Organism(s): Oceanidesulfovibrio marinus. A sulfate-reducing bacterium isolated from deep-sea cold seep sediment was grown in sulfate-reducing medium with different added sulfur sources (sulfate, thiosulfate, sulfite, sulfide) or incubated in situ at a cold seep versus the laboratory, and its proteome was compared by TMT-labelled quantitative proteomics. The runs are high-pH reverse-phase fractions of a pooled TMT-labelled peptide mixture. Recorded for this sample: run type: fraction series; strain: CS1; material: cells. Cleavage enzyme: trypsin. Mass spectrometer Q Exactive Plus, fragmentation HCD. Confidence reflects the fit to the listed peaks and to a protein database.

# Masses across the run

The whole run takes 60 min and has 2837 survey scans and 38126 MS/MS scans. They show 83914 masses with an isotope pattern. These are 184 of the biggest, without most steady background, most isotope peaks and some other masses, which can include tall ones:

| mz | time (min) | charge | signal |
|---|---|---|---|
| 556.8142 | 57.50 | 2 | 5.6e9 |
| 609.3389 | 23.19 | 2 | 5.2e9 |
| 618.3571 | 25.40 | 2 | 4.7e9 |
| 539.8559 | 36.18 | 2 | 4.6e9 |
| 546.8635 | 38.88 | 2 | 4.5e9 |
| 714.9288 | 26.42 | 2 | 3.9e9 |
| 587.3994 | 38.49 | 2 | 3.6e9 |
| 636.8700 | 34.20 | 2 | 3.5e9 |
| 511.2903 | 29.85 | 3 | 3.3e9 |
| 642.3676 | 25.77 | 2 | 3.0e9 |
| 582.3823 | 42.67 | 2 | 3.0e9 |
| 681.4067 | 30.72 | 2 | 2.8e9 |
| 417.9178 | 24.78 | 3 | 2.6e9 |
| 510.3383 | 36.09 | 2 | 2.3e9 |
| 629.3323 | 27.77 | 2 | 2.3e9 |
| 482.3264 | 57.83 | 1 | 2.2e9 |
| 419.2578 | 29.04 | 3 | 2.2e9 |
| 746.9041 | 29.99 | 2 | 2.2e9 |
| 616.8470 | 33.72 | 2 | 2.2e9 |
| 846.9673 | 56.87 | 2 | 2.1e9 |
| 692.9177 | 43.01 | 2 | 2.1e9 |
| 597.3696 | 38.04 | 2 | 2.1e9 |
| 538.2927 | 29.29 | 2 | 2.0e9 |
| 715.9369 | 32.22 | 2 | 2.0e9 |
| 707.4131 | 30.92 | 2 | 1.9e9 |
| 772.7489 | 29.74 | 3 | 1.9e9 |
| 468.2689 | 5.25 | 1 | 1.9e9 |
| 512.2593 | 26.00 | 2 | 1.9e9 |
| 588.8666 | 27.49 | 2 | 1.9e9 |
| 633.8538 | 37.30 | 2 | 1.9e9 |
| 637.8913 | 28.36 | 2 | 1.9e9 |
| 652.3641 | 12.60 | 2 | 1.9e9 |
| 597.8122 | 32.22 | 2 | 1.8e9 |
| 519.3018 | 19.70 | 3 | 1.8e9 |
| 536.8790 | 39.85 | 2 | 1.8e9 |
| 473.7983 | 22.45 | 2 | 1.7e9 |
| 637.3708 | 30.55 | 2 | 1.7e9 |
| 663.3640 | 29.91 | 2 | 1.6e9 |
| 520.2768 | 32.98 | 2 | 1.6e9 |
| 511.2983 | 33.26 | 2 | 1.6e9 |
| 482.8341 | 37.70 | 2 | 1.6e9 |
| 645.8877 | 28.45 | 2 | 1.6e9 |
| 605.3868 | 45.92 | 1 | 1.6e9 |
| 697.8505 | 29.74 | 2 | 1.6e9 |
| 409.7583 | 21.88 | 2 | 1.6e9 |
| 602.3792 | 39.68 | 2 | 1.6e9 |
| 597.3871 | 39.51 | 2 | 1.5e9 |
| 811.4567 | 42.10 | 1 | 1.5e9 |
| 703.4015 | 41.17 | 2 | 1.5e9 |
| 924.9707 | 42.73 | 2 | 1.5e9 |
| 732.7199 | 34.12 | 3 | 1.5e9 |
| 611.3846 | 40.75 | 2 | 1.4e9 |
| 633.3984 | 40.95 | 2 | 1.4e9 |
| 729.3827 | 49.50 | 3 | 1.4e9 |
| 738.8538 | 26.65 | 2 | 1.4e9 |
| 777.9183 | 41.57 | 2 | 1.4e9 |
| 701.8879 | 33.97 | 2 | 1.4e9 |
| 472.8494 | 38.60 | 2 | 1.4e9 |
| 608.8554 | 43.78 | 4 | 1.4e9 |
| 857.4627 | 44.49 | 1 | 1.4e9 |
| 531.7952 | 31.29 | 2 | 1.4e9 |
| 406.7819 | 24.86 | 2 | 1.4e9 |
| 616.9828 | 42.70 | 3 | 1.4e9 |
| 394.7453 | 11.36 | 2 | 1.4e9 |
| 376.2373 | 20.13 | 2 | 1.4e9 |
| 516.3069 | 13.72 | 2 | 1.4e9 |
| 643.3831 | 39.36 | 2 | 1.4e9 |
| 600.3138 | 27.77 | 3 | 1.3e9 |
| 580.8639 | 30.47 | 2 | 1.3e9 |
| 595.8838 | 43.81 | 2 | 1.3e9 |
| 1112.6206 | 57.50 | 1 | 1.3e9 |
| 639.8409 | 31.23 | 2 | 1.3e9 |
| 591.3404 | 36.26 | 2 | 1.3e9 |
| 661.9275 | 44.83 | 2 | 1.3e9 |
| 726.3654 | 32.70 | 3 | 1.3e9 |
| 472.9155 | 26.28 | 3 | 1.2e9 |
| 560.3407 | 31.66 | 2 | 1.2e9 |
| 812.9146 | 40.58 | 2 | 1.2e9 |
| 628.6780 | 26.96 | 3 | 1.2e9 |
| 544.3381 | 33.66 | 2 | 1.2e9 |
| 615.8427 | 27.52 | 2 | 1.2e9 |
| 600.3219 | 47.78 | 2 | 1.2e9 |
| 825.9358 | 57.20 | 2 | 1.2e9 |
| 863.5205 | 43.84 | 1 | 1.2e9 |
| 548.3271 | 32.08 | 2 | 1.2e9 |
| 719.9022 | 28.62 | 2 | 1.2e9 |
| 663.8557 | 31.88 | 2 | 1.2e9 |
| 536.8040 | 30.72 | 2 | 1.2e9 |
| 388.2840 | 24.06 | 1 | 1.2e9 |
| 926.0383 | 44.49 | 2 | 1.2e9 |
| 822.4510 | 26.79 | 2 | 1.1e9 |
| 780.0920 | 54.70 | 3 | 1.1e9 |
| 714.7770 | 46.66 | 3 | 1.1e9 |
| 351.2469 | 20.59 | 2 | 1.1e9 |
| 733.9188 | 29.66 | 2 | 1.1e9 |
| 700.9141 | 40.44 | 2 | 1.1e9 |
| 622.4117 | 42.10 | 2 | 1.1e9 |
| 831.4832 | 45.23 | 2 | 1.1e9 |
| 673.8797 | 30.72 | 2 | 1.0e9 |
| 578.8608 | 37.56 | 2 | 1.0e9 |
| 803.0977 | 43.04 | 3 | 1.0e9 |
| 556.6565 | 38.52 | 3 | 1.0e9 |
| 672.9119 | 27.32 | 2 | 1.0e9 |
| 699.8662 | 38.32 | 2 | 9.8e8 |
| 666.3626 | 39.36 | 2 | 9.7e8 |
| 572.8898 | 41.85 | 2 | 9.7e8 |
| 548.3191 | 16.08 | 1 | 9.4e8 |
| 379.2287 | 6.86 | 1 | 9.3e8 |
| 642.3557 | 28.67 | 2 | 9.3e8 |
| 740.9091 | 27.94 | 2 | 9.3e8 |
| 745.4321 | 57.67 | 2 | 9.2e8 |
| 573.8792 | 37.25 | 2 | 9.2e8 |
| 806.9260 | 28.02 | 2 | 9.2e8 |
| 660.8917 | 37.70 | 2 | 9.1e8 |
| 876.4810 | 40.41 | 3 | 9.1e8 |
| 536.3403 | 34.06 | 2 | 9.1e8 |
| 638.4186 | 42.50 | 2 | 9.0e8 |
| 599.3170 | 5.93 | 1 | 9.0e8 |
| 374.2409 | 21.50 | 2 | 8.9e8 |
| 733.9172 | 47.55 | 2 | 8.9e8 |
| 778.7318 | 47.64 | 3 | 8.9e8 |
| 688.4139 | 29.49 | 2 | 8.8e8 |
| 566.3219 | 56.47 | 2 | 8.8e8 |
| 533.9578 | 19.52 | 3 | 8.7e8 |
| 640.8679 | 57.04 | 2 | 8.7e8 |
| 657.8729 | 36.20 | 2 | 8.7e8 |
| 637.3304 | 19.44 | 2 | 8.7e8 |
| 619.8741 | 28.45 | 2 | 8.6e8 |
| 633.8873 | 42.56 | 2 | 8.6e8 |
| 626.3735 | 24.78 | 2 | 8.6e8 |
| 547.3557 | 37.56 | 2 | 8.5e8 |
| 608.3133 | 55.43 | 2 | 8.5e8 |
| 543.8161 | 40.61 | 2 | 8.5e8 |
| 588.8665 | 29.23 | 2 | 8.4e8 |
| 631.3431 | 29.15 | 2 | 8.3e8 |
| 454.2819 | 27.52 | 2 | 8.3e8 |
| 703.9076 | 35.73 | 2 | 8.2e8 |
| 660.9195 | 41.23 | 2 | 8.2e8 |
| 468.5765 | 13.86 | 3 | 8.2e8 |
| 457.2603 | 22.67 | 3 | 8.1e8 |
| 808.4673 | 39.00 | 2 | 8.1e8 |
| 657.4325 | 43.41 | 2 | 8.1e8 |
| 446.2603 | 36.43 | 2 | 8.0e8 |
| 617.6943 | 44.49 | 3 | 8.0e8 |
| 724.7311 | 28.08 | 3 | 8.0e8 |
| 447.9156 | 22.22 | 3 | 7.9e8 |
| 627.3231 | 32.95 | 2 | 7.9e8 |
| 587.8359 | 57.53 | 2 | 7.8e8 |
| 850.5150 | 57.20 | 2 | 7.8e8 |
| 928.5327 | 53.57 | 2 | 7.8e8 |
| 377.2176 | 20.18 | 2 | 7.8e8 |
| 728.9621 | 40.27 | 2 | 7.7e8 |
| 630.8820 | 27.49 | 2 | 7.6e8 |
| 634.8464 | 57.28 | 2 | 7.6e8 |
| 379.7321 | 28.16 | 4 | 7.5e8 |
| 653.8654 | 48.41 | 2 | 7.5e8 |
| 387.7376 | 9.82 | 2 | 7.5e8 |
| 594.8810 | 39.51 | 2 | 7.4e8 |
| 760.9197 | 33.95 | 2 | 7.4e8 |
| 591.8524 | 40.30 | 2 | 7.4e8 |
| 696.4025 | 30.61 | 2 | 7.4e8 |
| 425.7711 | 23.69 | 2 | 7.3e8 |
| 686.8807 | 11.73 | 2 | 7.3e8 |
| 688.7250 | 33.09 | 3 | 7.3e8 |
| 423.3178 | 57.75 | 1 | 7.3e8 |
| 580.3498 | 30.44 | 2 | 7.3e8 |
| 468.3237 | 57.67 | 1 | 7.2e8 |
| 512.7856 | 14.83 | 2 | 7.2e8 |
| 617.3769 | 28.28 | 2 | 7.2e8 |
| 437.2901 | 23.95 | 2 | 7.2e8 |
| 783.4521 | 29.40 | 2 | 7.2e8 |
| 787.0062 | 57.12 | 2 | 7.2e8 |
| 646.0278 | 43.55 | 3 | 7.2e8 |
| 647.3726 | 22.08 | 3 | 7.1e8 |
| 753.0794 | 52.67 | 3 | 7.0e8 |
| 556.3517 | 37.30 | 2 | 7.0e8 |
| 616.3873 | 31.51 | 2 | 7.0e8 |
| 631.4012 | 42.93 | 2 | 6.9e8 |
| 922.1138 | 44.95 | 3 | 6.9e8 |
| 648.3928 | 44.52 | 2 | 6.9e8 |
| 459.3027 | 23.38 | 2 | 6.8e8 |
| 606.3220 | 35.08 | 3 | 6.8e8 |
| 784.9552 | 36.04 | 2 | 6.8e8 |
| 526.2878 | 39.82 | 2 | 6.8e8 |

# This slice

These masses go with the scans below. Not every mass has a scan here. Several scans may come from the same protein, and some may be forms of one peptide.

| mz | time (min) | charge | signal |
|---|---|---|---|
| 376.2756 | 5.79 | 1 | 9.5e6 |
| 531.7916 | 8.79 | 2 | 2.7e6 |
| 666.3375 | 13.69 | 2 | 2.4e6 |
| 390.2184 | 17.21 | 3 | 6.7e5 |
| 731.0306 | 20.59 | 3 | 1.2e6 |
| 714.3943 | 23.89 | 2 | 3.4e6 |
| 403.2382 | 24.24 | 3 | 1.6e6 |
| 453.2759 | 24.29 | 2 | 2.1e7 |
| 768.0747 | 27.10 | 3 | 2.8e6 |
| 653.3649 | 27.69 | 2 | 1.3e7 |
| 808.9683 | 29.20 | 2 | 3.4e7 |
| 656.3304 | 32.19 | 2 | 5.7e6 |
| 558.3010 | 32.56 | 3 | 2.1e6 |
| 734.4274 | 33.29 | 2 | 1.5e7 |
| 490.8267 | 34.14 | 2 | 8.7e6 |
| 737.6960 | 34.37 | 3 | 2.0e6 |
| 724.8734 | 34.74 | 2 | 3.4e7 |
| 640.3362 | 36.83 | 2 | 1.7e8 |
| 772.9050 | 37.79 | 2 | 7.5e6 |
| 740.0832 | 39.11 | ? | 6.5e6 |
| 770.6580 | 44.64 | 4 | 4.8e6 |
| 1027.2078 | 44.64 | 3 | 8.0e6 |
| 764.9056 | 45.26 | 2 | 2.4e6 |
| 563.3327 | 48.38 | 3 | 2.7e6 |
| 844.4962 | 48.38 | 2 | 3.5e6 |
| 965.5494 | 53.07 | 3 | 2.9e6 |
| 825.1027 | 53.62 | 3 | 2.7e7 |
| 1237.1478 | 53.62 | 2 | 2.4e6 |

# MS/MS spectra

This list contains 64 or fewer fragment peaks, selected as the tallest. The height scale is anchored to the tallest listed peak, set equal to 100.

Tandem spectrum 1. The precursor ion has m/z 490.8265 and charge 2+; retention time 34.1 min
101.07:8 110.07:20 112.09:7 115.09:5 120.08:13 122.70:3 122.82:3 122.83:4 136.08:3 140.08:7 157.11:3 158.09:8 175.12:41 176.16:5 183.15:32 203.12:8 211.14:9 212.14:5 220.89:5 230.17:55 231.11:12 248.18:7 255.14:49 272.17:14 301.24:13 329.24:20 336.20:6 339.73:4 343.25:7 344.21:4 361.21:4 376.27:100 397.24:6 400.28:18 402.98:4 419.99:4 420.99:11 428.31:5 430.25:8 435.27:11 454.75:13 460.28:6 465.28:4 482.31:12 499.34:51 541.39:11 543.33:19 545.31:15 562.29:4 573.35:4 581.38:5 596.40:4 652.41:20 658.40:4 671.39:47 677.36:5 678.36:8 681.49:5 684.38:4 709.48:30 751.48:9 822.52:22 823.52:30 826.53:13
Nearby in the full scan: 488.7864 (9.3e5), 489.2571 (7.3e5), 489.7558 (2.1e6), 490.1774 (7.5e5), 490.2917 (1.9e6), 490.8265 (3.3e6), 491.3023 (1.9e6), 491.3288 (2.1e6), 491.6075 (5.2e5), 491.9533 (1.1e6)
Assigned peaks:
175.12,y1
272.17,y2
482.31,y4
581.38,y5
652.41,y6
329.24,b1
400.28,b2
499.34,b3
596.40,b4
709.48,b5
157.11,y1-H2O
158.09,y1-NH3
255.14,y2-NH3
465.28,y4-NH3
301.24,a1
681.49,a5
112.09,immonium R-NH3
230.17,tag ion
Interpretation: (+229.16)-VAVPLPR (confidence 0.99)
From: histidine kinase (E8L03_10700, A0ABX6NI55)

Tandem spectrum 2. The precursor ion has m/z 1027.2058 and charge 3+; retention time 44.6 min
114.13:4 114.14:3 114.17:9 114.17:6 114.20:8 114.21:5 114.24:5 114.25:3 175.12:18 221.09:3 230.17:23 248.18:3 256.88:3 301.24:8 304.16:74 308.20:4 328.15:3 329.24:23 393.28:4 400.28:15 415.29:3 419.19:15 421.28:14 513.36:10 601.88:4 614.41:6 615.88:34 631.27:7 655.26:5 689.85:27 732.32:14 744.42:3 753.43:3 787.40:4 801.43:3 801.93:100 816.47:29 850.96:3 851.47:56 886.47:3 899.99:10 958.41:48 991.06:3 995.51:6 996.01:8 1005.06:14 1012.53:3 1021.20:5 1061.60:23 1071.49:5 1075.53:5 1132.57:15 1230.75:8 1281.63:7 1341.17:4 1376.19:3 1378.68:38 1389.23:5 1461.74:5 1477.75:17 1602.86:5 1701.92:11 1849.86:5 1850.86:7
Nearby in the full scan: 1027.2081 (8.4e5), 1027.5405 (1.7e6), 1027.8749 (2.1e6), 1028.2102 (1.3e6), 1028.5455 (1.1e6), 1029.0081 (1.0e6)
Assigned peaks:
175.12,y1
304.16,y2
419.19,y3
631.27,y5
732.32,y6
958.41,y8
1071.49,y9
1281.63,y11
1378.68,y12
689.85,y12^2
1477.75,y13
1849.86,y16
1132.57,y18^2
1376.19,y23^2
329.24,b1
400.28,b2
513.36,b3
614.41,b4
816.47,b6
1230.75,b8
615.88,b8^2
744.42,b10^2
1602.86,b11
801.93,b11^2
1701.92,b12
851.47,b12^2
899.99,b13^2
1005.06,b15^2
1061.60,b16^2
301.24,a1
1021.20,precursor-H2O^3
308.20,internal PPL
328.15,internal PET
415.29,internal GK(+229.16)
421.28,internal PPLI
655.26,internal PETPDD
230.17,tag ion
1850.86,y16 13C
Interpretation: (+229.16)-VALTSDGK(+229.16)PC(+57.02)DVPPLIPETPDDER (confidence 0.99)
From: Acyl-CoA thioesterase (DQK91_03165, A0A6P1ZJ13)

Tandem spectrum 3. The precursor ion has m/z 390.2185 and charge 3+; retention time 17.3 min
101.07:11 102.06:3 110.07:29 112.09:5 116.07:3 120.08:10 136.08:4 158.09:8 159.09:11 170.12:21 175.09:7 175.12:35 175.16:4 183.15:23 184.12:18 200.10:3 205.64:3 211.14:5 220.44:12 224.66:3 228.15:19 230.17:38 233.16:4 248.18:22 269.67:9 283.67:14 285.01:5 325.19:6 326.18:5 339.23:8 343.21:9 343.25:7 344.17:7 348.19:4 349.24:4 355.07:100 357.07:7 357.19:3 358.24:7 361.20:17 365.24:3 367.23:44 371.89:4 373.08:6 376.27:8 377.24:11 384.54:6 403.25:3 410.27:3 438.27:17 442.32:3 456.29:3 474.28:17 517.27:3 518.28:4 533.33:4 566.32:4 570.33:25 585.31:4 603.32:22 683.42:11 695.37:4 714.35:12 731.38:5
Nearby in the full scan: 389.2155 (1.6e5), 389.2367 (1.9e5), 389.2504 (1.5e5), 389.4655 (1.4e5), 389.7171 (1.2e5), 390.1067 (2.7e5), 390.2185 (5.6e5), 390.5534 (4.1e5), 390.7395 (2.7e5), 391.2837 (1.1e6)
Assigned peaks:
175.12,y1
361.20,y2
474.28,y3
603.32,y4
731.38,y5
367.23,b1
184.12,b1^2
438.27,b2
566.32,b3
283.67,b3^2
695.37,b4
348.19,b4^2
158.09,y1-NH3
344.17,y2-NH3
585.31,y4-H2O
714.35,y5-NH3
357.19,y5-H2O^2
339.23,a1
410.27,a2
384.54,precursor-NH3^3
101.07,immonium Q
102.06,immonium E
110.07,immonium H
112.09,immonium R-NH3
159.09,immonium W
230.17,tag ion
Interpretation: (+229.16)-HAQELWR (confidence 0.99)
From: 4Fe-4S dicluster domain-containing protein (DQK91_16385, A0A6P1ZD44)

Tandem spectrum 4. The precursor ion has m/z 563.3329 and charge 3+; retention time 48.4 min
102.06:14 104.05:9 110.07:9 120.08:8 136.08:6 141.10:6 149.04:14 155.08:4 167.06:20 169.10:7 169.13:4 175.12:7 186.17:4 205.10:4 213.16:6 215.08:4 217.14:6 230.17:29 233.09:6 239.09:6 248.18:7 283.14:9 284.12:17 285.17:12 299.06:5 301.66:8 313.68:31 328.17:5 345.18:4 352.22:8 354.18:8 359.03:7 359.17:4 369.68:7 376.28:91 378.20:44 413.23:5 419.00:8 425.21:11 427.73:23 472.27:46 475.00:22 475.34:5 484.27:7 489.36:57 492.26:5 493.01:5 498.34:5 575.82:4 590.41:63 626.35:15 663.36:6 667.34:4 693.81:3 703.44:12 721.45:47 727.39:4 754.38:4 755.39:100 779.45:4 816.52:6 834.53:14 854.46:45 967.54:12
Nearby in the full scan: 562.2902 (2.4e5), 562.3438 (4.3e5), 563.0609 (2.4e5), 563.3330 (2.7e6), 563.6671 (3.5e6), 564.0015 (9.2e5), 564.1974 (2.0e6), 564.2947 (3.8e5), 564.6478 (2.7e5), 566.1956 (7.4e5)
Assigned peaks:
376.28,y1
489.36,y2
590.41,y3
721.45,y4
834.53,y5
472.27,b3
626.35,b5
755.39,b6
854.46,b7
967.54,b8
703.44,y4-H2O
352.22,y4-H2O^2
816.52,y5-H2O
727.39,a6
155.08,internal PG
205.10,internal MT-CO
213.16,internal VL
215.08,internal MT-H2O
233.09,internal MT
283.14,internal ANP
284.12,internal PGE
102.06,immonium E
104.05,immonium M
230.17,tag ion
Interpretation: (+229.16)-GANPGEVLMTLK(+229.16) (confidence 0.99)
From: 4Fe-4S dicluster domain-containing protein (DQK91_16385, A0A6P1ZD44)

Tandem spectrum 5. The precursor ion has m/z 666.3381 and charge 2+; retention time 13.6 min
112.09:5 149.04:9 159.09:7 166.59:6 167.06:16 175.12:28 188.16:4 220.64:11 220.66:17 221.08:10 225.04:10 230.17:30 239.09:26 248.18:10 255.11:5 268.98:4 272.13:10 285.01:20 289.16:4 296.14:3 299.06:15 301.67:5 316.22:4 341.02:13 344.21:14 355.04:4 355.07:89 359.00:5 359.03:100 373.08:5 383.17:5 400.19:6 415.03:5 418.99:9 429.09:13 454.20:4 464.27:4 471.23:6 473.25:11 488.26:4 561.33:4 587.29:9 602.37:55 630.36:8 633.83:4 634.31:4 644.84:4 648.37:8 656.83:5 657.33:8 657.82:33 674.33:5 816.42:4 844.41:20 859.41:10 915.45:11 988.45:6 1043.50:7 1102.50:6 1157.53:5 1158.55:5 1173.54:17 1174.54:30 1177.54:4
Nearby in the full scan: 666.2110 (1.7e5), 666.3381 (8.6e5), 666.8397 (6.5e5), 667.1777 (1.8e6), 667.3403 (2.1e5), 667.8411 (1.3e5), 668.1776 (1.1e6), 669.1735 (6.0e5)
Assigned peaks:
175.12,y1
289.16,y2
488.26,y4
674.33,y5
859.41,y7
988.45,y8
344.21,b1
473.25,b2
587.29,b3
844.41,b5
915.45,b6
1043.50,b7
272.13,y2-NH3
400.19,y3-NH3
471.23,y4-NH3
316.22,a1
816.42,a5
657.33,precursor-H2O^2
657.82,precursor-NH3^2
112.09,immonium R-NH3
159.09,immonium W
230.17,tag ion
Interpretation: (+229.16)-NENAWAQNR (confidence 0.99)
From: Peptidoglycan-associated lipoprotein (pal, A0A6P1ZKM3)

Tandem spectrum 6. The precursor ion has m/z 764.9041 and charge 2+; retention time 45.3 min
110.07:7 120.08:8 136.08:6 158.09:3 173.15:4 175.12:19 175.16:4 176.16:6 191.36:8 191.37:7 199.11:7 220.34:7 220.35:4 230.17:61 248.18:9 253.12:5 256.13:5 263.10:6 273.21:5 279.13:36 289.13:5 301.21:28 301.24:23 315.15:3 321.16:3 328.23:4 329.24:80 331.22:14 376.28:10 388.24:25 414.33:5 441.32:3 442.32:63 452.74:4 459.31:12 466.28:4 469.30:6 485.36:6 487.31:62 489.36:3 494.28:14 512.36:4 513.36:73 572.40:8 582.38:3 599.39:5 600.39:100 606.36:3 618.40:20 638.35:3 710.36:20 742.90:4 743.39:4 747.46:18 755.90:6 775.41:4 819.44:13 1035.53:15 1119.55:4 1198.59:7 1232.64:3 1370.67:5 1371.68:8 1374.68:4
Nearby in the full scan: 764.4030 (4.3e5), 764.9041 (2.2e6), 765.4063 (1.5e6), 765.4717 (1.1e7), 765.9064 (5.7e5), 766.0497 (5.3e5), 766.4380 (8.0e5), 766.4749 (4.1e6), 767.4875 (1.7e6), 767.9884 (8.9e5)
Assigned peaks:
175.12,y1
710.36,y6
1035.53,y9
1198.59,y10
331.22,b1
494.28,b2
819.44,b5
158.09,y1-NH3
289.13,y2-NH3
466.28,a2
755.90,precursor-H2O^2
120.08,immonium F
136.08,immonium Y
230.17,tag ion
Interpretation: (+229.16)-TYPLDTVGFMR (confidence 0.90)
From: RsbT co-antagonist protein RsbRD N-terminal domain-containing protein (DQK91_17330, A0A6P1ZC14)

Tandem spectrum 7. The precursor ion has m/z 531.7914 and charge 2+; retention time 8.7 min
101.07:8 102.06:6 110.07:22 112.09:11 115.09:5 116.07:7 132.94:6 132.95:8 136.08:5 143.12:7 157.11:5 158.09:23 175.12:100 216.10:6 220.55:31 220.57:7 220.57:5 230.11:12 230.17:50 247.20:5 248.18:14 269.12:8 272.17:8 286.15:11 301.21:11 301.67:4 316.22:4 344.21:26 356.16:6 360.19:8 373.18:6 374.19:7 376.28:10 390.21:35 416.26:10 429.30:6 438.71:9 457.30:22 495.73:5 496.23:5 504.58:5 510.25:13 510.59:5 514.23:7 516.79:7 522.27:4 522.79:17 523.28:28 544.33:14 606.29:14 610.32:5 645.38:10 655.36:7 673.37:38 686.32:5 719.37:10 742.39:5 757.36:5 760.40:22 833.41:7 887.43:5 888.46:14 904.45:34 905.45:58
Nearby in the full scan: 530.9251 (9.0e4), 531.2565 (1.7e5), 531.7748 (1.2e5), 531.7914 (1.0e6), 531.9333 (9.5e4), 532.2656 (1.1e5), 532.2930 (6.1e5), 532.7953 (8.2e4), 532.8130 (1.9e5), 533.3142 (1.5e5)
Assigned peaks:
175.12,y1
390.21,y3
606.29,y5
719.37,y6
360.19,y6^2
344.21,b1
457.30,b2
544.33,b3
673.37,b4
760.40,b5
888.46,b6
157.11,y1-H2O
158.09,y1-NH3
286.15,y2-NH3
373.18,y3-NH3
655.36,b4-H2O
742.39,b5-H2O
316.22,a1
429.30,a2
645.38,a4
522.79,precursor-H2O^2
523.28,precursor-NH3^2
216.10,internal SQ
101.07,immonium Q
102.06,immonium E
112.09,immonium R-NH3
230.17,tag ion
Interpretation: (+229.16)-NLSESQR (confidence 0.99)
From: Peptidoglycan-associated lipoprotein (pal, A0A6P1ZKM3)

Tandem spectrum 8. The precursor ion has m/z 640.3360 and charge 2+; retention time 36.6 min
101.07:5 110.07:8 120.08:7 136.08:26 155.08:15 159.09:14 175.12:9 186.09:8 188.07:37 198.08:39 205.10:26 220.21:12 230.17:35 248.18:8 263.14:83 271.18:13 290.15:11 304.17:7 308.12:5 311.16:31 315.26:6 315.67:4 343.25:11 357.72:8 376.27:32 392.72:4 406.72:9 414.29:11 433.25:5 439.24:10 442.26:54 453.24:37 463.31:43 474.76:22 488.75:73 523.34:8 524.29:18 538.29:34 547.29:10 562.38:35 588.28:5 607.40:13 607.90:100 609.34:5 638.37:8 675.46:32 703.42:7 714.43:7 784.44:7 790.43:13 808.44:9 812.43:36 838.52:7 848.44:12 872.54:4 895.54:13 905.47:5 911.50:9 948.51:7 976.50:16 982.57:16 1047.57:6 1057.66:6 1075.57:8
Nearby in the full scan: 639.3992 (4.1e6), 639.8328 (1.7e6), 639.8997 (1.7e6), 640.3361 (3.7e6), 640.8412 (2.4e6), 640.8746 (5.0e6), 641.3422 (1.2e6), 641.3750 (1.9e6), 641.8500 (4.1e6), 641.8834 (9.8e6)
Assigned peaks: none
Interpretation: no peptide assigned

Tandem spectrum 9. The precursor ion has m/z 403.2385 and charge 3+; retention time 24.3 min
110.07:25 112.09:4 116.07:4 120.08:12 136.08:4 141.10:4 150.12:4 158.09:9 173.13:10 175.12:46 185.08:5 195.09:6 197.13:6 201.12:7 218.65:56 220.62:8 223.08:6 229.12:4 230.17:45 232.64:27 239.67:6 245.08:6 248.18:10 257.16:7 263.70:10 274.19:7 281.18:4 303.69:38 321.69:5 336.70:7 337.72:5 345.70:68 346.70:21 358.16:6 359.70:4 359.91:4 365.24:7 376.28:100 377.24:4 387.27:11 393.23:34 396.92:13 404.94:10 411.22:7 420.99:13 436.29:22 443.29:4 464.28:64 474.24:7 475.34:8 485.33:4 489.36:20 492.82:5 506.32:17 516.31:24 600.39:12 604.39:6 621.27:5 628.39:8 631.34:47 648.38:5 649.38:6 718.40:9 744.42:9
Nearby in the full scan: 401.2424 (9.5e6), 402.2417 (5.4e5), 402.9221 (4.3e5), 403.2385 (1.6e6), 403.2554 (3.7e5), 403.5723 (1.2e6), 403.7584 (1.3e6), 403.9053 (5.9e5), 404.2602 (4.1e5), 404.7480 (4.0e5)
Assigned peaks:
175.12,y1
274.19,y2
387.27,y3
516.31,y4
631.34,y5
744.42,y6
464.28,b2
232.64,b2^2
346.70,b4^2
411.22,b5^2
158.09,y1-NH3
257.16,y2-NH3
436.29,a2
358.16,internal IDE
110.07,immonium H
112.09,immonium R-NH3
230.17,tag ion
Interpretation: (+229.16)-PHIDEIVR (confidence 0.99)
From: RsbT co-antagonist protein RsbRD N-terminal domain-containing protein (DQK91_17330, A0A6P1ZC14)

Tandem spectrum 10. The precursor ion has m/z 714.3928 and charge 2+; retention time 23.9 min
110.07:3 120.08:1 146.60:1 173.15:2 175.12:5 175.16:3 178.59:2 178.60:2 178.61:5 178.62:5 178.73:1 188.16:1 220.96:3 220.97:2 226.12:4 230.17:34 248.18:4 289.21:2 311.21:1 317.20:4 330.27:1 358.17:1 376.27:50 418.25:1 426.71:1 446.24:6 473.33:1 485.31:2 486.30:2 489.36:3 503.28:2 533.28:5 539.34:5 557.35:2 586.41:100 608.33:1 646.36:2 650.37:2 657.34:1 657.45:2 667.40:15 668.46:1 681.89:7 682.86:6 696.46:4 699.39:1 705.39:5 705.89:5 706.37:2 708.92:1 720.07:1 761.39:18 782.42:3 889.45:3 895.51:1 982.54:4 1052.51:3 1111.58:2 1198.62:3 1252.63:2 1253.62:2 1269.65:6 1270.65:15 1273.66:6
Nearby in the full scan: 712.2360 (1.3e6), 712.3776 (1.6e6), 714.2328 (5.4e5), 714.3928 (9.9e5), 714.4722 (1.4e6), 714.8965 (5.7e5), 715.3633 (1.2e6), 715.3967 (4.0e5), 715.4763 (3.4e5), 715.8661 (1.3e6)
Assigned peaks:
376.27,y1
539.34,y2
667.40,y3
782.42,y4
895.51,y5
982.54,y6
1111.58,y7
317.20,b1
446.24,b2
533.28,b3
646.36,b4
761.39,b5
889.45,b6
1052.51,b7
650.37,y3-NH3
289.21,a1
418.25,a2
705.39,precursor-H2O^2
230.17,tag ion
705.89,precursor-H2O^2 13C
Interpretation: (+229.16)-SESLDQYK(+229.16) (confidence 0.99)
From: Ribose-5-phosphate isomerase A (rpiA, A0ABX6NJ92)

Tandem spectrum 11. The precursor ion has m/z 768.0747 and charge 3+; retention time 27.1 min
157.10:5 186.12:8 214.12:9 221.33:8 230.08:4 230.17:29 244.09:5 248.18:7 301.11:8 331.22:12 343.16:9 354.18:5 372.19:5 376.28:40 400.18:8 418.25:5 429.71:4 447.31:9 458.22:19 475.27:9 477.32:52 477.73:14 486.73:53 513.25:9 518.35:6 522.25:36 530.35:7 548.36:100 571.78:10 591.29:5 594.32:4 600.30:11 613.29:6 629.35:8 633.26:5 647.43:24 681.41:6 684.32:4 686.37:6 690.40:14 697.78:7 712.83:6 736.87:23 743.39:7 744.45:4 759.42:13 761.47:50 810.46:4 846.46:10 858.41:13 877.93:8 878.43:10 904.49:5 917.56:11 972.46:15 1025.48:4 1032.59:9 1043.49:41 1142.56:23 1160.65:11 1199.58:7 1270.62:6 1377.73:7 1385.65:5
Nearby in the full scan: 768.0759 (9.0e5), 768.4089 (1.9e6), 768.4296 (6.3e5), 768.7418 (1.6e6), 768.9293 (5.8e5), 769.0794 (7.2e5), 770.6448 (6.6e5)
Assigned peaks:
376.28,y1
477.32,y2
548.36,y3
647.43,y4
761.47,y5
917.56,y7
1032.59,y8
1160.65,y10
418.25,b2
475.27,b3
629.35,b5
686.37,b6
743.39,b7
858.41,b8
972.46,b10
1043.49,b11
1142.56,b12
1199.58,b13
1270.62,b14
1385.65,b15
530.35,y3-H2O
744.45,y5-NH3
1025.48,b11-H2O
157.10,internal VG
186.12,internal VN-CO
214.12,internal VN
230.08,internal GGD
244.09,internal GAD
301.11,internal DGGA
343.16,internal VGAD
230.17,tag ion
Interpretation: (+229.16)-STGPGGGDGGAVGADGVNVATK(+229.16) (confidence 0.75)

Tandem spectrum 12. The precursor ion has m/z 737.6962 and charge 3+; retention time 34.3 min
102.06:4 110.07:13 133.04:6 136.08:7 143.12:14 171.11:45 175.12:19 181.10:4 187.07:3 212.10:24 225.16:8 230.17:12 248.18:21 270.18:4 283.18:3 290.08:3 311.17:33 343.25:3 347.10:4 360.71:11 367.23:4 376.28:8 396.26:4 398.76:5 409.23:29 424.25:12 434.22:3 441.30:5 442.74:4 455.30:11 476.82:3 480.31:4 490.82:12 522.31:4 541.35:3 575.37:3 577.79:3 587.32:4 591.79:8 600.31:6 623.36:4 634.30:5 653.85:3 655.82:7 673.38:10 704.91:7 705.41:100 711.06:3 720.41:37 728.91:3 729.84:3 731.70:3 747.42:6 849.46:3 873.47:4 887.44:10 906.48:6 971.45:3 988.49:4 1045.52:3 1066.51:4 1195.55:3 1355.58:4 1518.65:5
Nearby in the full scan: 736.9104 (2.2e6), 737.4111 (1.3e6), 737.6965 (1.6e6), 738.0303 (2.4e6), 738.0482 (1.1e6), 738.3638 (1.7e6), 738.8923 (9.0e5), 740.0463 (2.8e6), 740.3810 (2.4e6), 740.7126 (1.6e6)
Assigned peaks:
175.12,y1
409.23,y3
522.31,y4
623.36,y5
720.41,y6
360.71,y6^2
849.46,y7
906.48,y8
1066.51,y9
1195.55,y10
1355.58,y11
1518.65,y12
971.45,y16^2
171.11,b2
270.18,b3
143.12,a2
311.17,internal VPN
347.10,internal EC(+57.02)G
424.25,internal PNVI
587.32,internal PNVIY
102.06,immonium E
110.07,immonium H
133.04,immonium C(cam)
136.08,immonium Y
Interpretation: VAVPNVIYC(+57.02)EC(+57.02)GEPTLPHR (confidence 0.99)
From: Large ribosomal subunit protein bL32 (rpmF, A0A6P1ZDM5)

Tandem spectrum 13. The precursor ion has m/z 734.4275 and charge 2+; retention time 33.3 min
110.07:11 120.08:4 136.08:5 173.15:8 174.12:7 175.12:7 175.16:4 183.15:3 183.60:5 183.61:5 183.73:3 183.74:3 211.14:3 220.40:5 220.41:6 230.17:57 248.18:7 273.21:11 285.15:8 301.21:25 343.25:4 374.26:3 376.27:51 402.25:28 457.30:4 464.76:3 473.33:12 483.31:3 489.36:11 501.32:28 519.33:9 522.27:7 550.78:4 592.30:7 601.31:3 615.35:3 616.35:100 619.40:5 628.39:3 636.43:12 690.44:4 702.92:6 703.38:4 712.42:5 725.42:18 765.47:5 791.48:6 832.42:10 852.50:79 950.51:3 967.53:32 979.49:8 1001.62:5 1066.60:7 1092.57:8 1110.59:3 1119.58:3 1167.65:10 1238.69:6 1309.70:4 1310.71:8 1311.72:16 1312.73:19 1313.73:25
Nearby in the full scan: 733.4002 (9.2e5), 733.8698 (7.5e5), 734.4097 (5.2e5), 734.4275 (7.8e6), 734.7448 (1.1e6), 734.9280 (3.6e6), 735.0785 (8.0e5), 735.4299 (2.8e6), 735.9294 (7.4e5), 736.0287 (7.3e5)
Assigned peaks:
376.27,y1
489.36,y2
636.43,y3
765.47,y4
852.50,y5
967.53,y6
1066.60,y7
1167.65,y8
301.21,b1
402.25,b2
501.32,b3
616.35,b4
703.38,b5
832.42,b6
979.49,b7
1092.57,b8
619.40,y3-NH3
950.51,y6-NH3
483.31,b3-H2O
273.21,a1
374.26,a2
473.33,a3
725.42,precursor-H2O^2
120.08,immonium F
230.17,tag ion
Interpretation: (+229.16)-ATVN(+0.98)SEFIK(+229.16) (confidence 0.99)
From: 4Fe-4S dicluster domain-containing protein (DQK91_16385, A0A6P1ZD44)

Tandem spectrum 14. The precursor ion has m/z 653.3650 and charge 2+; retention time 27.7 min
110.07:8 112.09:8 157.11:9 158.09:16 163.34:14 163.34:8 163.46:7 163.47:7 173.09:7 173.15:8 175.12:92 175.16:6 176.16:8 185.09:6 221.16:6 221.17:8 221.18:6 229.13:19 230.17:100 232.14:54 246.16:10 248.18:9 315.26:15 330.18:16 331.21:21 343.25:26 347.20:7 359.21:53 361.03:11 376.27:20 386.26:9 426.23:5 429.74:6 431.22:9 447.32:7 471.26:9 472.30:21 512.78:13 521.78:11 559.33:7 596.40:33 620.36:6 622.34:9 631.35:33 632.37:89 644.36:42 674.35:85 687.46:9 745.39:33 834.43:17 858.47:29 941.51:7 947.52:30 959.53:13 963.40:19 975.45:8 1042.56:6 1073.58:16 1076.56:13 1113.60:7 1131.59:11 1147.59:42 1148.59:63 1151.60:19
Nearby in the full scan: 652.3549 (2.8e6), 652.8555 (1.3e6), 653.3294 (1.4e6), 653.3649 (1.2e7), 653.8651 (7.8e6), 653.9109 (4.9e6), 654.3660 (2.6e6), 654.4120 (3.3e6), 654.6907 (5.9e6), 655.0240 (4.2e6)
Assigned peaks:
175.12,y1
246.16,y2
347.20,y3
632.37,y6
834.43,y8
947.52,y9
359.21,b1
472.30,b2
559.33,b3
674.35,b4
745.39,b5
858.47,b6
959.53,b7
157.11,y1-H2O
158.09,y1-NH3
229.13,y2-NH3
330.18,y3-NH3
431.22,y4-NH3
941.51,b7-H2O
1042.56,b8-H2O
1113.60,b9-H2O
644.36,precursor-H2O^2
173.09,internal TA
112.09,immonium R-NH3
230.17,tag ion
Interpretation: (+229.16)-ELSDALTTAR (confidence 0.99)
From: histidine kinase (E8L03_10700, A0ABX6NI55)

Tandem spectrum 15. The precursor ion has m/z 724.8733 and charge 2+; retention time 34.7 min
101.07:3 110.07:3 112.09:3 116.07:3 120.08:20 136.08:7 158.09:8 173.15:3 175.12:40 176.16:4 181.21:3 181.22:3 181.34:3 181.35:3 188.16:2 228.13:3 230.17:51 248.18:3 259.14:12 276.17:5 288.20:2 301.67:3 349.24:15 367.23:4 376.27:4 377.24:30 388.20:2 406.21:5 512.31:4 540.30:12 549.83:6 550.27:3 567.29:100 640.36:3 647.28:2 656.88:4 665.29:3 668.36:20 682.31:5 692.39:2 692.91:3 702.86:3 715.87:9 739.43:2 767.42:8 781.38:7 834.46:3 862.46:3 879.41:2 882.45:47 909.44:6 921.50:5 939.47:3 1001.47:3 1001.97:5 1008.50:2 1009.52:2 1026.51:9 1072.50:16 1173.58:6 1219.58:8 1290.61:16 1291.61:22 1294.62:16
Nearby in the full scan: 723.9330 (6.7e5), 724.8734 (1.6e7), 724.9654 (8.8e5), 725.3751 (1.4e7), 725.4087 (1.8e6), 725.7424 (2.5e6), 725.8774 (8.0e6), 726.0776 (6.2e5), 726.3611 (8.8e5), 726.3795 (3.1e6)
Assigned peaks:
175.12,y1
276.17,y2
567.29,y5
682.31,y6
781.38,y7
909.44,y8
1072.50,y9
377.24,b1
540.30,b2
668.36,b3
767.42,b4
882.45,b5
939.47,b6
1026.51,b7
1173.58,b8
158.09,y1-NH3
259.14,y2-NH3
406.21,y3-NH3
550.27,y5-NH3
665.29,y6-NH3
1008.50,b7-H2O
349.24,a1
512.31,a2
640.36,a3
739.43,a4
715.87,precursor-H2O^2
228.13,internal QV
101.07,immonium Q
112.09,immonium R-NH3
120.08,immonium F
136.08,immonium Y
230.17,tag ion
Interpretation: (+229.16)-FYQVDGSFTR (confidence 0.99)
From: histidine kinase (E8L03_04345, A0ABX6NF29)

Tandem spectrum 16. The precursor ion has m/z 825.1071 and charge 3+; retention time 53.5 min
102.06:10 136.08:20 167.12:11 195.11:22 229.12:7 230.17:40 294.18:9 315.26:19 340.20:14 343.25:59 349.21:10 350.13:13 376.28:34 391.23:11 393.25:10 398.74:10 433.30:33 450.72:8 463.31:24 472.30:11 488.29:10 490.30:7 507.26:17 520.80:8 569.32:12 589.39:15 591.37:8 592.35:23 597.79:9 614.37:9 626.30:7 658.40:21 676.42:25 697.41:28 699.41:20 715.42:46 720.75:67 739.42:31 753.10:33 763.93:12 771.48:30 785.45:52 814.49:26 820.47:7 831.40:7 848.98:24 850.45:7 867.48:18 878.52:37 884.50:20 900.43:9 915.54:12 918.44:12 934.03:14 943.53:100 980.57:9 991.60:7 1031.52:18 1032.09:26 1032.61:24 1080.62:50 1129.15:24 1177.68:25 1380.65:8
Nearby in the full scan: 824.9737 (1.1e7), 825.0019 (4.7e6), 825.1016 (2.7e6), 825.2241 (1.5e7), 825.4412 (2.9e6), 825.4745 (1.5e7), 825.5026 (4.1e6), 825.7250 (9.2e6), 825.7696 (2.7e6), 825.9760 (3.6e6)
Assigned peaks:
376.28,y1
463.31,y2
592.35,y3
739.42,y4
867.48,y5
980.57,y6
831.40,b6
918.44,b7
1031.52,b8
1380.65,b11
850.45,y5-NH3
900.43,b7-H2O
102.06,immonium E
136.08,immonium Y
230.17,tag ion
Interpretation: (+229.16)-QSEEGASLYGELLQFESK(+229.16) (confidence 0.90)
From: RsbT co-antagonist protein RsbRD N-terminal domain-containing protein (DQK91_17330, A0A6P1ZC14)

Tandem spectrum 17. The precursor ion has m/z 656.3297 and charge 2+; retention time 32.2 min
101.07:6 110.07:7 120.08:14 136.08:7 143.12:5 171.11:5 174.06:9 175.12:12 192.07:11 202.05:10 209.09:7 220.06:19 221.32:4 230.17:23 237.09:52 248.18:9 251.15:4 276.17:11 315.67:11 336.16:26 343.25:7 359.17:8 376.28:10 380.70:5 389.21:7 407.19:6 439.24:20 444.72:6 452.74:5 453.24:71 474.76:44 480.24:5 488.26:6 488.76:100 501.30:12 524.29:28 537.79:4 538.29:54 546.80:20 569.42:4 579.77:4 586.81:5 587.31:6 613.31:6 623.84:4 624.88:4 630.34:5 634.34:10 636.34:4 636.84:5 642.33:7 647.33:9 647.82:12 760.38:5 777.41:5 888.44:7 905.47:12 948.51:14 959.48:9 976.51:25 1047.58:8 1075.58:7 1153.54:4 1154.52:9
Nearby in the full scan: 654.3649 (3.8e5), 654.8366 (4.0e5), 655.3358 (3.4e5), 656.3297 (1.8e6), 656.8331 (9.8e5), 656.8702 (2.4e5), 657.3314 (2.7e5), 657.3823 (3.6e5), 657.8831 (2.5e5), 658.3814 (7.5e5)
Assigned peaks:
237.09,y1
336.16,y2
407.19,y3
501.30,b2
630.34,b3
777.41,b4
389.21,b4^2
905.47,b5
453.24,b5^2
976.51,b6
488.76,b6^2
1075.58,b7
538.29,b7^2
613.31,b3-NH3
760.38,b4-NH3
380.70,b4-NH3^2
888.44,b5-NH3
444.72,b5-NH3^2
959.48,b6-NH3
480.24,b6-NH3^2
948.51,a6
1047.58,a7
647.33,precursor-H2O^2
647.82,precursor-NH3^2
143.12,internal AV-CO
171.11,internal AV
101.07,immonium Q
120.08,immonium F
230.17,tag ion
Interpretation: (+229.16)-RDEFQAVW(+31.99) (confidence 0.90)
From: Peptidoglycan-associated lipoprotein (pal, A0A6P1ZKM3)

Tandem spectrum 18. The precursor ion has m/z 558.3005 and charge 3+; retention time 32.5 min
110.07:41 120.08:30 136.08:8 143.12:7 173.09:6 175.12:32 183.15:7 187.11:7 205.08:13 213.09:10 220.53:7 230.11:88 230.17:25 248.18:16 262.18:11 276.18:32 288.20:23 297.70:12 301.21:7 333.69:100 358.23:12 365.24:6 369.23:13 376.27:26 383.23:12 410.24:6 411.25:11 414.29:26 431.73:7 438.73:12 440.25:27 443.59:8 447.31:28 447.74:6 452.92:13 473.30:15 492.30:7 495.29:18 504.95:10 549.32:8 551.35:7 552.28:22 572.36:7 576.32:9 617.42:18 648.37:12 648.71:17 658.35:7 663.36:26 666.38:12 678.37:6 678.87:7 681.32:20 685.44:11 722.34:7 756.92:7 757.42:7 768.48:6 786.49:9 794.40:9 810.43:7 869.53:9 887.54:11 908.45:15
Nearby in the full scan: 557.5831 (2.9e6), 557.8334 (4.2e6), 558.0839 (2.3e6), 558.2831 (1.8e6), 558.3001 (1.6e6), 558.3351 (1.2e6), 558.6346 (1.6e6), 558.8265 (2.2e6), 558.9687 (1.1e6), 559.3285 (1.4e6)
Assigned peaks:
175.12,y1
552.28,y4
681.32,y5
794.40,y6
908.45,y7
301.21,b1
414.29,b2
551.35,b3
276.18,b3^2
666.38,b4
333.69,b4^2
383.23,b5^2
440.25,b6^2
648.37,b4-H2O
431.73,b6-NH3^2
110.07,immonium H
120.08,immonium F
230.17,tag ion
Interpretation: (+229.16)-ALHDVNLEFTER (confidence 0.99)
From: Phosphate ABC transporter ATP-binding protein (DQK91_12505, A0A6P1ZG51)

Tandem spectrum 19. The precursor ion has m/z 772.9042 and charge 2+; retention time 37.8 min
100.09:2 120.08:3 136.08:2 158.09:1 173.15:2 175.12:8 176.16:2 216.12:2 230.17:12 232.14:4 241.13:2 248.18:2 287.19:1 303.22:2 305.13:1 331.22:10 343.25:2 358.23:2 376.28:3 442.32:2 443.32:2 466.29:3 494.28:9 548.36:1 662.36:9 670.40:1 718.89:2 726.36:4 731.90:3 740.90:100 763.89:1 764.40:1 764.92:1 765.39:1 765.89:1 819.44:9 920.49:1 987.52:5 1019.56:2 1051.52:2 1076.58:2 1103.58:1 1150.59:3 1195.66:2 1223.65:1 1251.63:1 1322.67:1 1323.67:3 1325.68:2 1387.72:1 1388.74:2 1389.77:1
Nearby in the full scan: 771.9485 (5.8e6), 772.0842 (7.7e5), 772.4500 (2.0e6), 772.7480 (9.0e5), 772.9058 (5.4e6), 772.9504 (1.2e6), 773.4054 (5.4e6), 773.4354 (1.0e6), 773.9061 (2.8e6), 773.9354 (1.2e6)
Against scan 6, the neutral mass is about 16.00 Da heavier. Recurring here: scan 6's b1, b2, b5 and y1. Shifted by that mass: scan 6's y6 to 726.36, y9 to 1051.52.
Assigned peaks:
175.12,y1
726.36,y6
1051.52,y9
331.22,b1
494.28,b2
819.44,b5
920.49,b6
1019.56,b7
1076.58,b8
1223.65,b9
158.09,y1-NH3
305.13,y2-NH3
662.36,y6-CH4SO
987.52,y9-CH4SO
1150.59,y10-CH4SO
303.22,a1
466.29,a2
1195.66,a9
740.90,precursor-CH4SO^2
763.89,precursor-H2O^2
120.08,immonium F
136.08,immonium Y
230.17,tag ion
Interpretation: (+229.16)-TYPLDTVGFM(+15.99)R (confidence 0.99)
From: RsbT co-antagonist protein RsbRD N-terminal domain-containing protein (DQK91_17330, A0A6P1ZC14)

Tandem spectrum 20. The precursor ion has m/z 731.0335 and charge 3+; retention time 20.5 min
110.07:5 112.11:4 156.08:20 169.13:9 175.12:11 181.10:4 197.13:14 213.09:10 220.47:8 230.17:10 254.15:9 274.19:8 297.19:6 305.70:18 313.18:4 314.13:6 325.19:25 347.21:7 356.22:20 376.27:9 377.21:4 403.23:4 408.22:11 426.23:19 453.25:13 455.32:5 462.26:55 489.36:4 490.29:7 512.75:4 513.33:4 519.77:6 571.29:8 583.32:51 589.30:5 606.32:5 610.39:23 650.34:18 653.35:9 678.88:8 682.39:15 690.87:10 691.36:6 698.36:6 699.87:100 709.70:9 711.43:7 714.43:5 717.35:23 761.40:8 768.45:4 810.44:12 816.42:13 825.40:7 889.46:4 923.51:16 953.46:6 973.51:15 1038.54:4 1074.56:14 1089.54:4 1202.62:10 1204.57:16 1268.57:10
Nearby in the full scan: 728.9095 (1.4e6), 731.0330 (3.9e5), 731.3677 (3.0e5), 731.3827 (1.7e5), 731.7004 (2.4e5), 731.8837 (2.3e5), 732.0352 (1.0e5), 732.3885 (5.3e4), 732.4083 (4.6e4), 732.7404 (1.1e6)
Assigned peaks:
156.08,y1
513.33,y2
610.39,y3
305.70,y3^2
711.43,y4
356.22,y4^2
923.51,y6
462.26,y6^2
1038.54,y7
519.77,y7^2
377.21,b1
490.29,b2
653.35,b3
825.40,b5
953.46,b6
1268.57,b9
347.21,y4-H2O^2
453.25,y6-H2O^2
761.40,b5-CH4SO
889.46,b6-CH4SO
1089.54,b8-CH4SO
1204.57,b9-CH4SO
709.70,precursor-CH4SO^3
314.13,internal PDT
768.45,internal PDTPK(+229.16)
110.07,immonium H
230.17,tag ion
Interpretation: (+229.16)-M(+15.99)IYGDQAEDPDTPK(+229.16)H (confidence 0.99)
From: RsbT co-antagonist protein RsbRD N-terminal domain-containing protein (DQK91_17330, A0A6P1ZC14)

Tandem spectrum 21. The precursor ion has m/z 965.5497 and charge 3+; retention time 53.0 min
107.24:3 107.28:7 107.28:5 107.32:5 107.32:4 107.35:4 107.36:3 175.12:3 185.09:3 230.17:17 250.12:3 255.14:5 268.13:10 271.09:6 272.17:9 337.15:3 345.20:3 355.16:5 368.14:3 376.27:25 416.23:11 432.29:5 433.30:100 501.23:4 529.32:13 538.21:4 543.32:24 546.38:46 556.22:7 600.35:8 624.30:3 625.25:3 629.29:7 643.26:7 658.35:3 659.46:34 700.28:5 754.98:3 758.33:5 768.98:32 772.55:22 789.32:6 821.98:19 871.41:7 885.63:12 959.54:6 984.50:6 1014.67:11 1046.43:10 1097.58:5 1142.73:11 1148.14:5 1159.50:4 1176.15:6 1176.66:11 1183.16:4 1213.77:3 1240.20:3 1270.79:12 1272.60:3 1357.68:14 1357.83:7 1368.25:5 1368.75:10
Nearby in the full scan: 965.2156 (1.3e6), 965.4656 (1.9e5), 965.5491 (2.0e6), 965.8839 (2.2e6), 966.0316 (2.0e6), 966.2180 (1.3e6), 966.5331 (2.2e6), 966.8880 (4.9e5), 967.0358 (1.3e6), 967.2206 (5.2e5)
Assigned peaks: none
Interpretation: not identified

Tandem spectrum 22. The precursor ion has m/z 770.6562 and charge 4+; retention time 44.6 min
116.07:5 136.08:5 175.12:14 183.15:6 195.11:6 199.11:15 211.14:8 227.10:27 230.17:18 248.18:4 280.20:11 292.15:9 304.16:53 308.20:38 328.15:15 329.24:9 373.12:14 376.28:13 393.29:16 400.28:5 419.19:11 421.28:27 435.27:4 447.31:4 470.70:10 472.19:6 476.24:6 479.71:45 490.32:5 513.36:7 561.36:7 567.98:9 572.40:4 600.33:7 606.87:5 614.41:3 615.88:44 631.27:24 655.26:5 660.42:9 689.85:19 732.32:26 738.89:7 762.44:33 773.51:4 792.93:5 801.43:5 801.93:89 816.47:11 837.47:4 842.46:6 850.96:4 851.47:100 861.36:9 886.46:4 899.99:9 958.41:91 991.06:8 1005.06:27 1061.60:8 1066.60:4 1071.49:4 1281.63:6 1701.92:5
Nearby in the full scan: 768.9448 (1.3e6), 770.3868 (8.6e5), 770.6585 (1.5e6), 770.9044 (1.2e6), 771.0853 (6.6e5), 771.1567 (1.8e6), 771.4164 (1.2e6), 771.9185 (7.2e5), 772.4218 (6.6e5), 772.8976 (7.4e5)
Same neutral mass as scan 2, at another charge and at about the same time. Shared peaks include that scan's y2, y3, y5, y6, y8, y9, y11 and y12^2.
Assigned peaks:
175.12,y1
304.16,y2
419.19,y3
631.27,y5
732.32,y6
861.36,y7
958.41,y8
479.71,y8^2
1071.49,y9
1281.63,y11
689.85,y12^2
329.24,b1
400.28,b2
513.36,b3
614.41,b4
816.47,b6
615.88,b8^2
801.93,b11^2
1701.92,b12
851.47,b12^2
899.99,b13^2
1005.06,b15^2
1061.60,b16^2
470.70,y8-H2O^2
606.87,b8-H2O^2
792.93,b11-H2O^2
842.46,b12-H2O^2
183.15,internal PL-CO
195.11,internal PP
199.11,internal TP
211.14,internal PL
227.10,internal PE
308.20,internal PPL
328.15,internal PET
373.12,internal PC(+57.02)D
421.28,internal PPLI
472.19,internal PC(+57.02)DV
655.26,internal PETPDD
230.17,tag ion
Interpretation: (+229.16)-VALTSDGK(+229.16)PC(+57.02)DVPPLIPETPDDER (confidence 0.99)
From: Acyl-CoA thioesterase (DQK91_03165, A0A6P1ZJ13)

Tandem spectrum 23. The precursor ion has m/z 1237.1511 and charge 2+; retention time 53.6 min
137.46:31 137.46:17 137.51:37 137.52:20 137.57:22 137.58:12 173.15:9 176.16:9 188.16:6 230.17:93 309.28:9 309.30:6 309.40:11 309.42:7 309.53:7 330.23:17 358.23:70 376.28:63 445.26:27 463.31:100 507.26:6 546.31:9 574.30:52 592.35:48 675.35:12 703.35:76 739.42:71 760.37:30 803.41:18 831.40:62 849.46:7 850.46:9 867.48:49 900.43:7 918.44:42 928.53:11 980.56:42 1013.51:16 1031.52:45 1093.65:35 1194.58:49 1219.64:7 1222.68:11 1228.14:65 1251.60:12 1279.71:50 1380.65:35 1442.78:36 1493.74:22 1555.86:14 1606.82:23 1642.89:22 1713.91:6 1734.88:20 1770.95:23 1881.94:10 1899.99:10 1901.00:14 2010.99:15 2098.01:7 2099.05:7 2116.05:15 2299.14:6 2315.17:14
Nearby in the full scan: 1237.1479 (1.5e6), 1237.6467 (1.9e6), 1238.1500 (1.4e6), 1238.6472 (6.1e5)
Same neutral mass as scan 16, in a different charge state and at about the same time. Shared peaks include scan 16's b8, b11, y1, y2, y3, y4, y5 and y6.
Assigned peaks:
376.28,y1
463.31,y2
592.35,y3
739.42,y4
867.48,y5
980.56,y6
1093.65,y7
1222.68,y8
1279.71,y9
1442.78,y10
1555.86,y11
1642.89,y12
1770.95,y14
1899.99,y15
2116.05,y17
358.23,b1
445.26,b2
574.30,b3
703.35,b4
760.37,b5
831.40,b6
918.44,b7
1031.52,b8
1194.58,b9
1251.60,b10
1380.65,b11
1493.74,b12
1606.82,b13
1734.88,b14
1881.94,b15
2010.99,b16
2098.01,b17
849.46,y5-H2O
850.46,y5-NH3
2099.05,y17-NH3
900.43,b7-H2O
1013.51,b8-H2O
330.23,a1
546.31,a3
675.35,a4
803.41,a6
1228.14,precursor-H2O^2
230.17,tag ion
1901.00,y15 13C
Interpretation: (+229.16)-QSEEGASLYGELLQFESK(+229.16) (confidence 0.99)
From: RsbT co-antagonist protein RsbRD N-terminal domain-containing protein (DQK91_17330, A0A6P1ZC14)

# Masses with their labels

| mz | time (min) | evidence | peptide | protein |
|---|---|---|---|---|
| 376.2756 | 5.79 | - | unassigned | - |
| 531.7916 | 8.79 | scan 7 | (+229.16)-NLSESQR | pal |
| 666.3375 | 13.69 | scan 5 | (+229.16)-NENAWAQNR | pal |
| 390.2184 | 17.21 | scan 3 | (+229.16)-HAQELWR | 4Fe-4S dicluster domain-containing protein (A0A6P1ZD44) |
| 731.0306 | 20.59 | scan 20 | (+229.16)-M(+15.99)IYGDQAEDPDTPK(+229.16)H | RsbT co-antagonist protein RsbRD N-terminal domain-containing protein (A0A6P1ZC14) |
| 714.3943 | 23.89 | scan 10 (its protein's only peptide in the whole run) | (+229.16)-SESLDQYK(+229.16) | rpiA (rests on one peptide) |
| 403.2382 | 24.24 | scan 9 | (+229.16)-PHIDEIVR | RsbT co-antagonist protein RsbRD N-terminal domain-containing protein (A0A6P1ZC14) |
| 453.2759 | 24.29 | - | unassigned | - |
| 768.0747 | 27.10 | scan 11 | (+229.16)-STGPGGGDGGAVGADGVNVATK(+229.16) (uncertain) | - |
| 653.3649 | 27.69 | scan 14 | (+229.16)-ELSDALTTAR | histidine kinase (A0ABX6NI55) |
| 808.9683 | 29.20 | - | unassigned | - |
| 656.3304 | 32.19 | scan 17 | (+229.16)-RDEFQAVW(+31.99) | pal |
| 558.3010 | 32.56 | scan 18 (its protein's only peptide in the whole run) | (+229.16)-ALHDVNLEFTER | Phosphate ABC transporter ATP-binding protein (A0A6P1ZG51) (rests on one peptide) |
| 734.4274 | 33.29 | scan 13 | (+229.16)-ATVN(+0.98)SEFIK(+229.16) | 4Fe-4S dicluster domain-containing protein (A0A6P1ZD44) |
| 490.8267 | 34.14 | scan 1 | (+229.16)-VAVPLPR | histidine kinase (A0ABX6NI55) |
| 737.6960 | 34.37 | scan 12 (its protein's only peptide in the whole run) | VAVPNVIYC(+57.02)EC(+57.02)GEPTLPHR | rpmF (rests on one peptide) |
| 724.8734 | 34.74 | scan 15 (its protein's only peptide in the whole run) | (+229.16)-FYQVDGSFTR | histidine kinase (A0ABX6NF29) (rests on one peptide) |
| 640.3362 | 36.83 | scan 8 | unassigned | - |
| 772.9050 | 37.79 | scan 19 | (+229.16)-TYPLDTVGFM(+15.99)R | RsbT co-antagonist protein RsbRD N-terminal domain-containing protein (A0A6P1ZC14) |
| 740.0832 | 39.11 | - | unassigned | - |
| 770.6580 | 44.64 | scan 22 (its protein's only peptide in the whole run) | (+229.16)-VALTSDGK(+229.16)PC(+57.02)DVPPLIPETPDDER | Acyl-CoA thioesterase (A0A6P1ZJ13) (rests on one peptide) |
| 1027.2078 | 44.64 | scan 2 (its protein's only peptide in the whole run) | (+229.16)-VALTSDGK(+229.16)PC(+57.02)DVPPLIPETPDDER | Acyl-CoA thioesterase (A0A6P1ZJ13) (rests on one peptide) |
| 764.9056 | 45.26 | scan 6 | (+229.16)-TYPLDTVGFMR | RsbT co-antagonist protein RsbRD N-terminal domain-containing protein (A0A6P1ZC14) |
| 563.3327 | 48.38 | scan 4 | (+229.16)-GANPGEVLMTLK(+229.16) | 4Fe-4S dicluster domain-containing protein (A0A6P1ZD44) |
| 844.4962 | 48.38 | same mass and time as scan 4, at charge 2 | (+229.16)-GANPGEVLMTLK(+229.16) | 4Fe-4S dicluster domain-containing protein (A0A6P1ZD44) |
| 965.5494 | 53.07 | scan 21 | unassigned | - |
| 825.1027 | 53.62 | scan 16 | (+229.16)-QSEEGASLYGELLQFESK(+229.16) | RsbT co-antagonist protein RsbRD N-terminal domain-containing protein (A0A6P1ZC14) |
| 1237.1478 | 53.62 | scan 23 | (+229.16)-QSEEGASLYGELLQFESK(+229.16) | RsbT co-antagonist protein RsbRD N-terminal domain-containing protein (A0A6P1ZC14) |

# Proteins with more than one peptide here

- Scans 1 and 14: 2 peptides of histidine kinase (E8L03_10700, A0ABX6NI55). These scans cover residues 339-348 and 585-591 of its 736 residues.
- Scans 3, 4 and 13: 3 peptides of 4Fe-4S dicluster domain-containing protein (DQK91_16385, A0A6P1ZD44). These scans cover residues 2-10, 59-65 and 79-90 of its 100 residues.
- Scans 5, 7 and 17: 3 peptides of Peptidoglycan-associated lipoprotein (pal, A0A6P1ZKM3). These scans cover residues 49-55 and 150-166 of its 166 residues.
- Scans 6, 9, 16, 19, 20 and 23: 4 peptides of RsbT co-antagonist protein RsbRD N-terminal domain-containing protein (DQK91_17330, A0A6P1ZC14). These scans cover residues 25-35, 72-79, 108-125 and 165-179 of its 179 residues.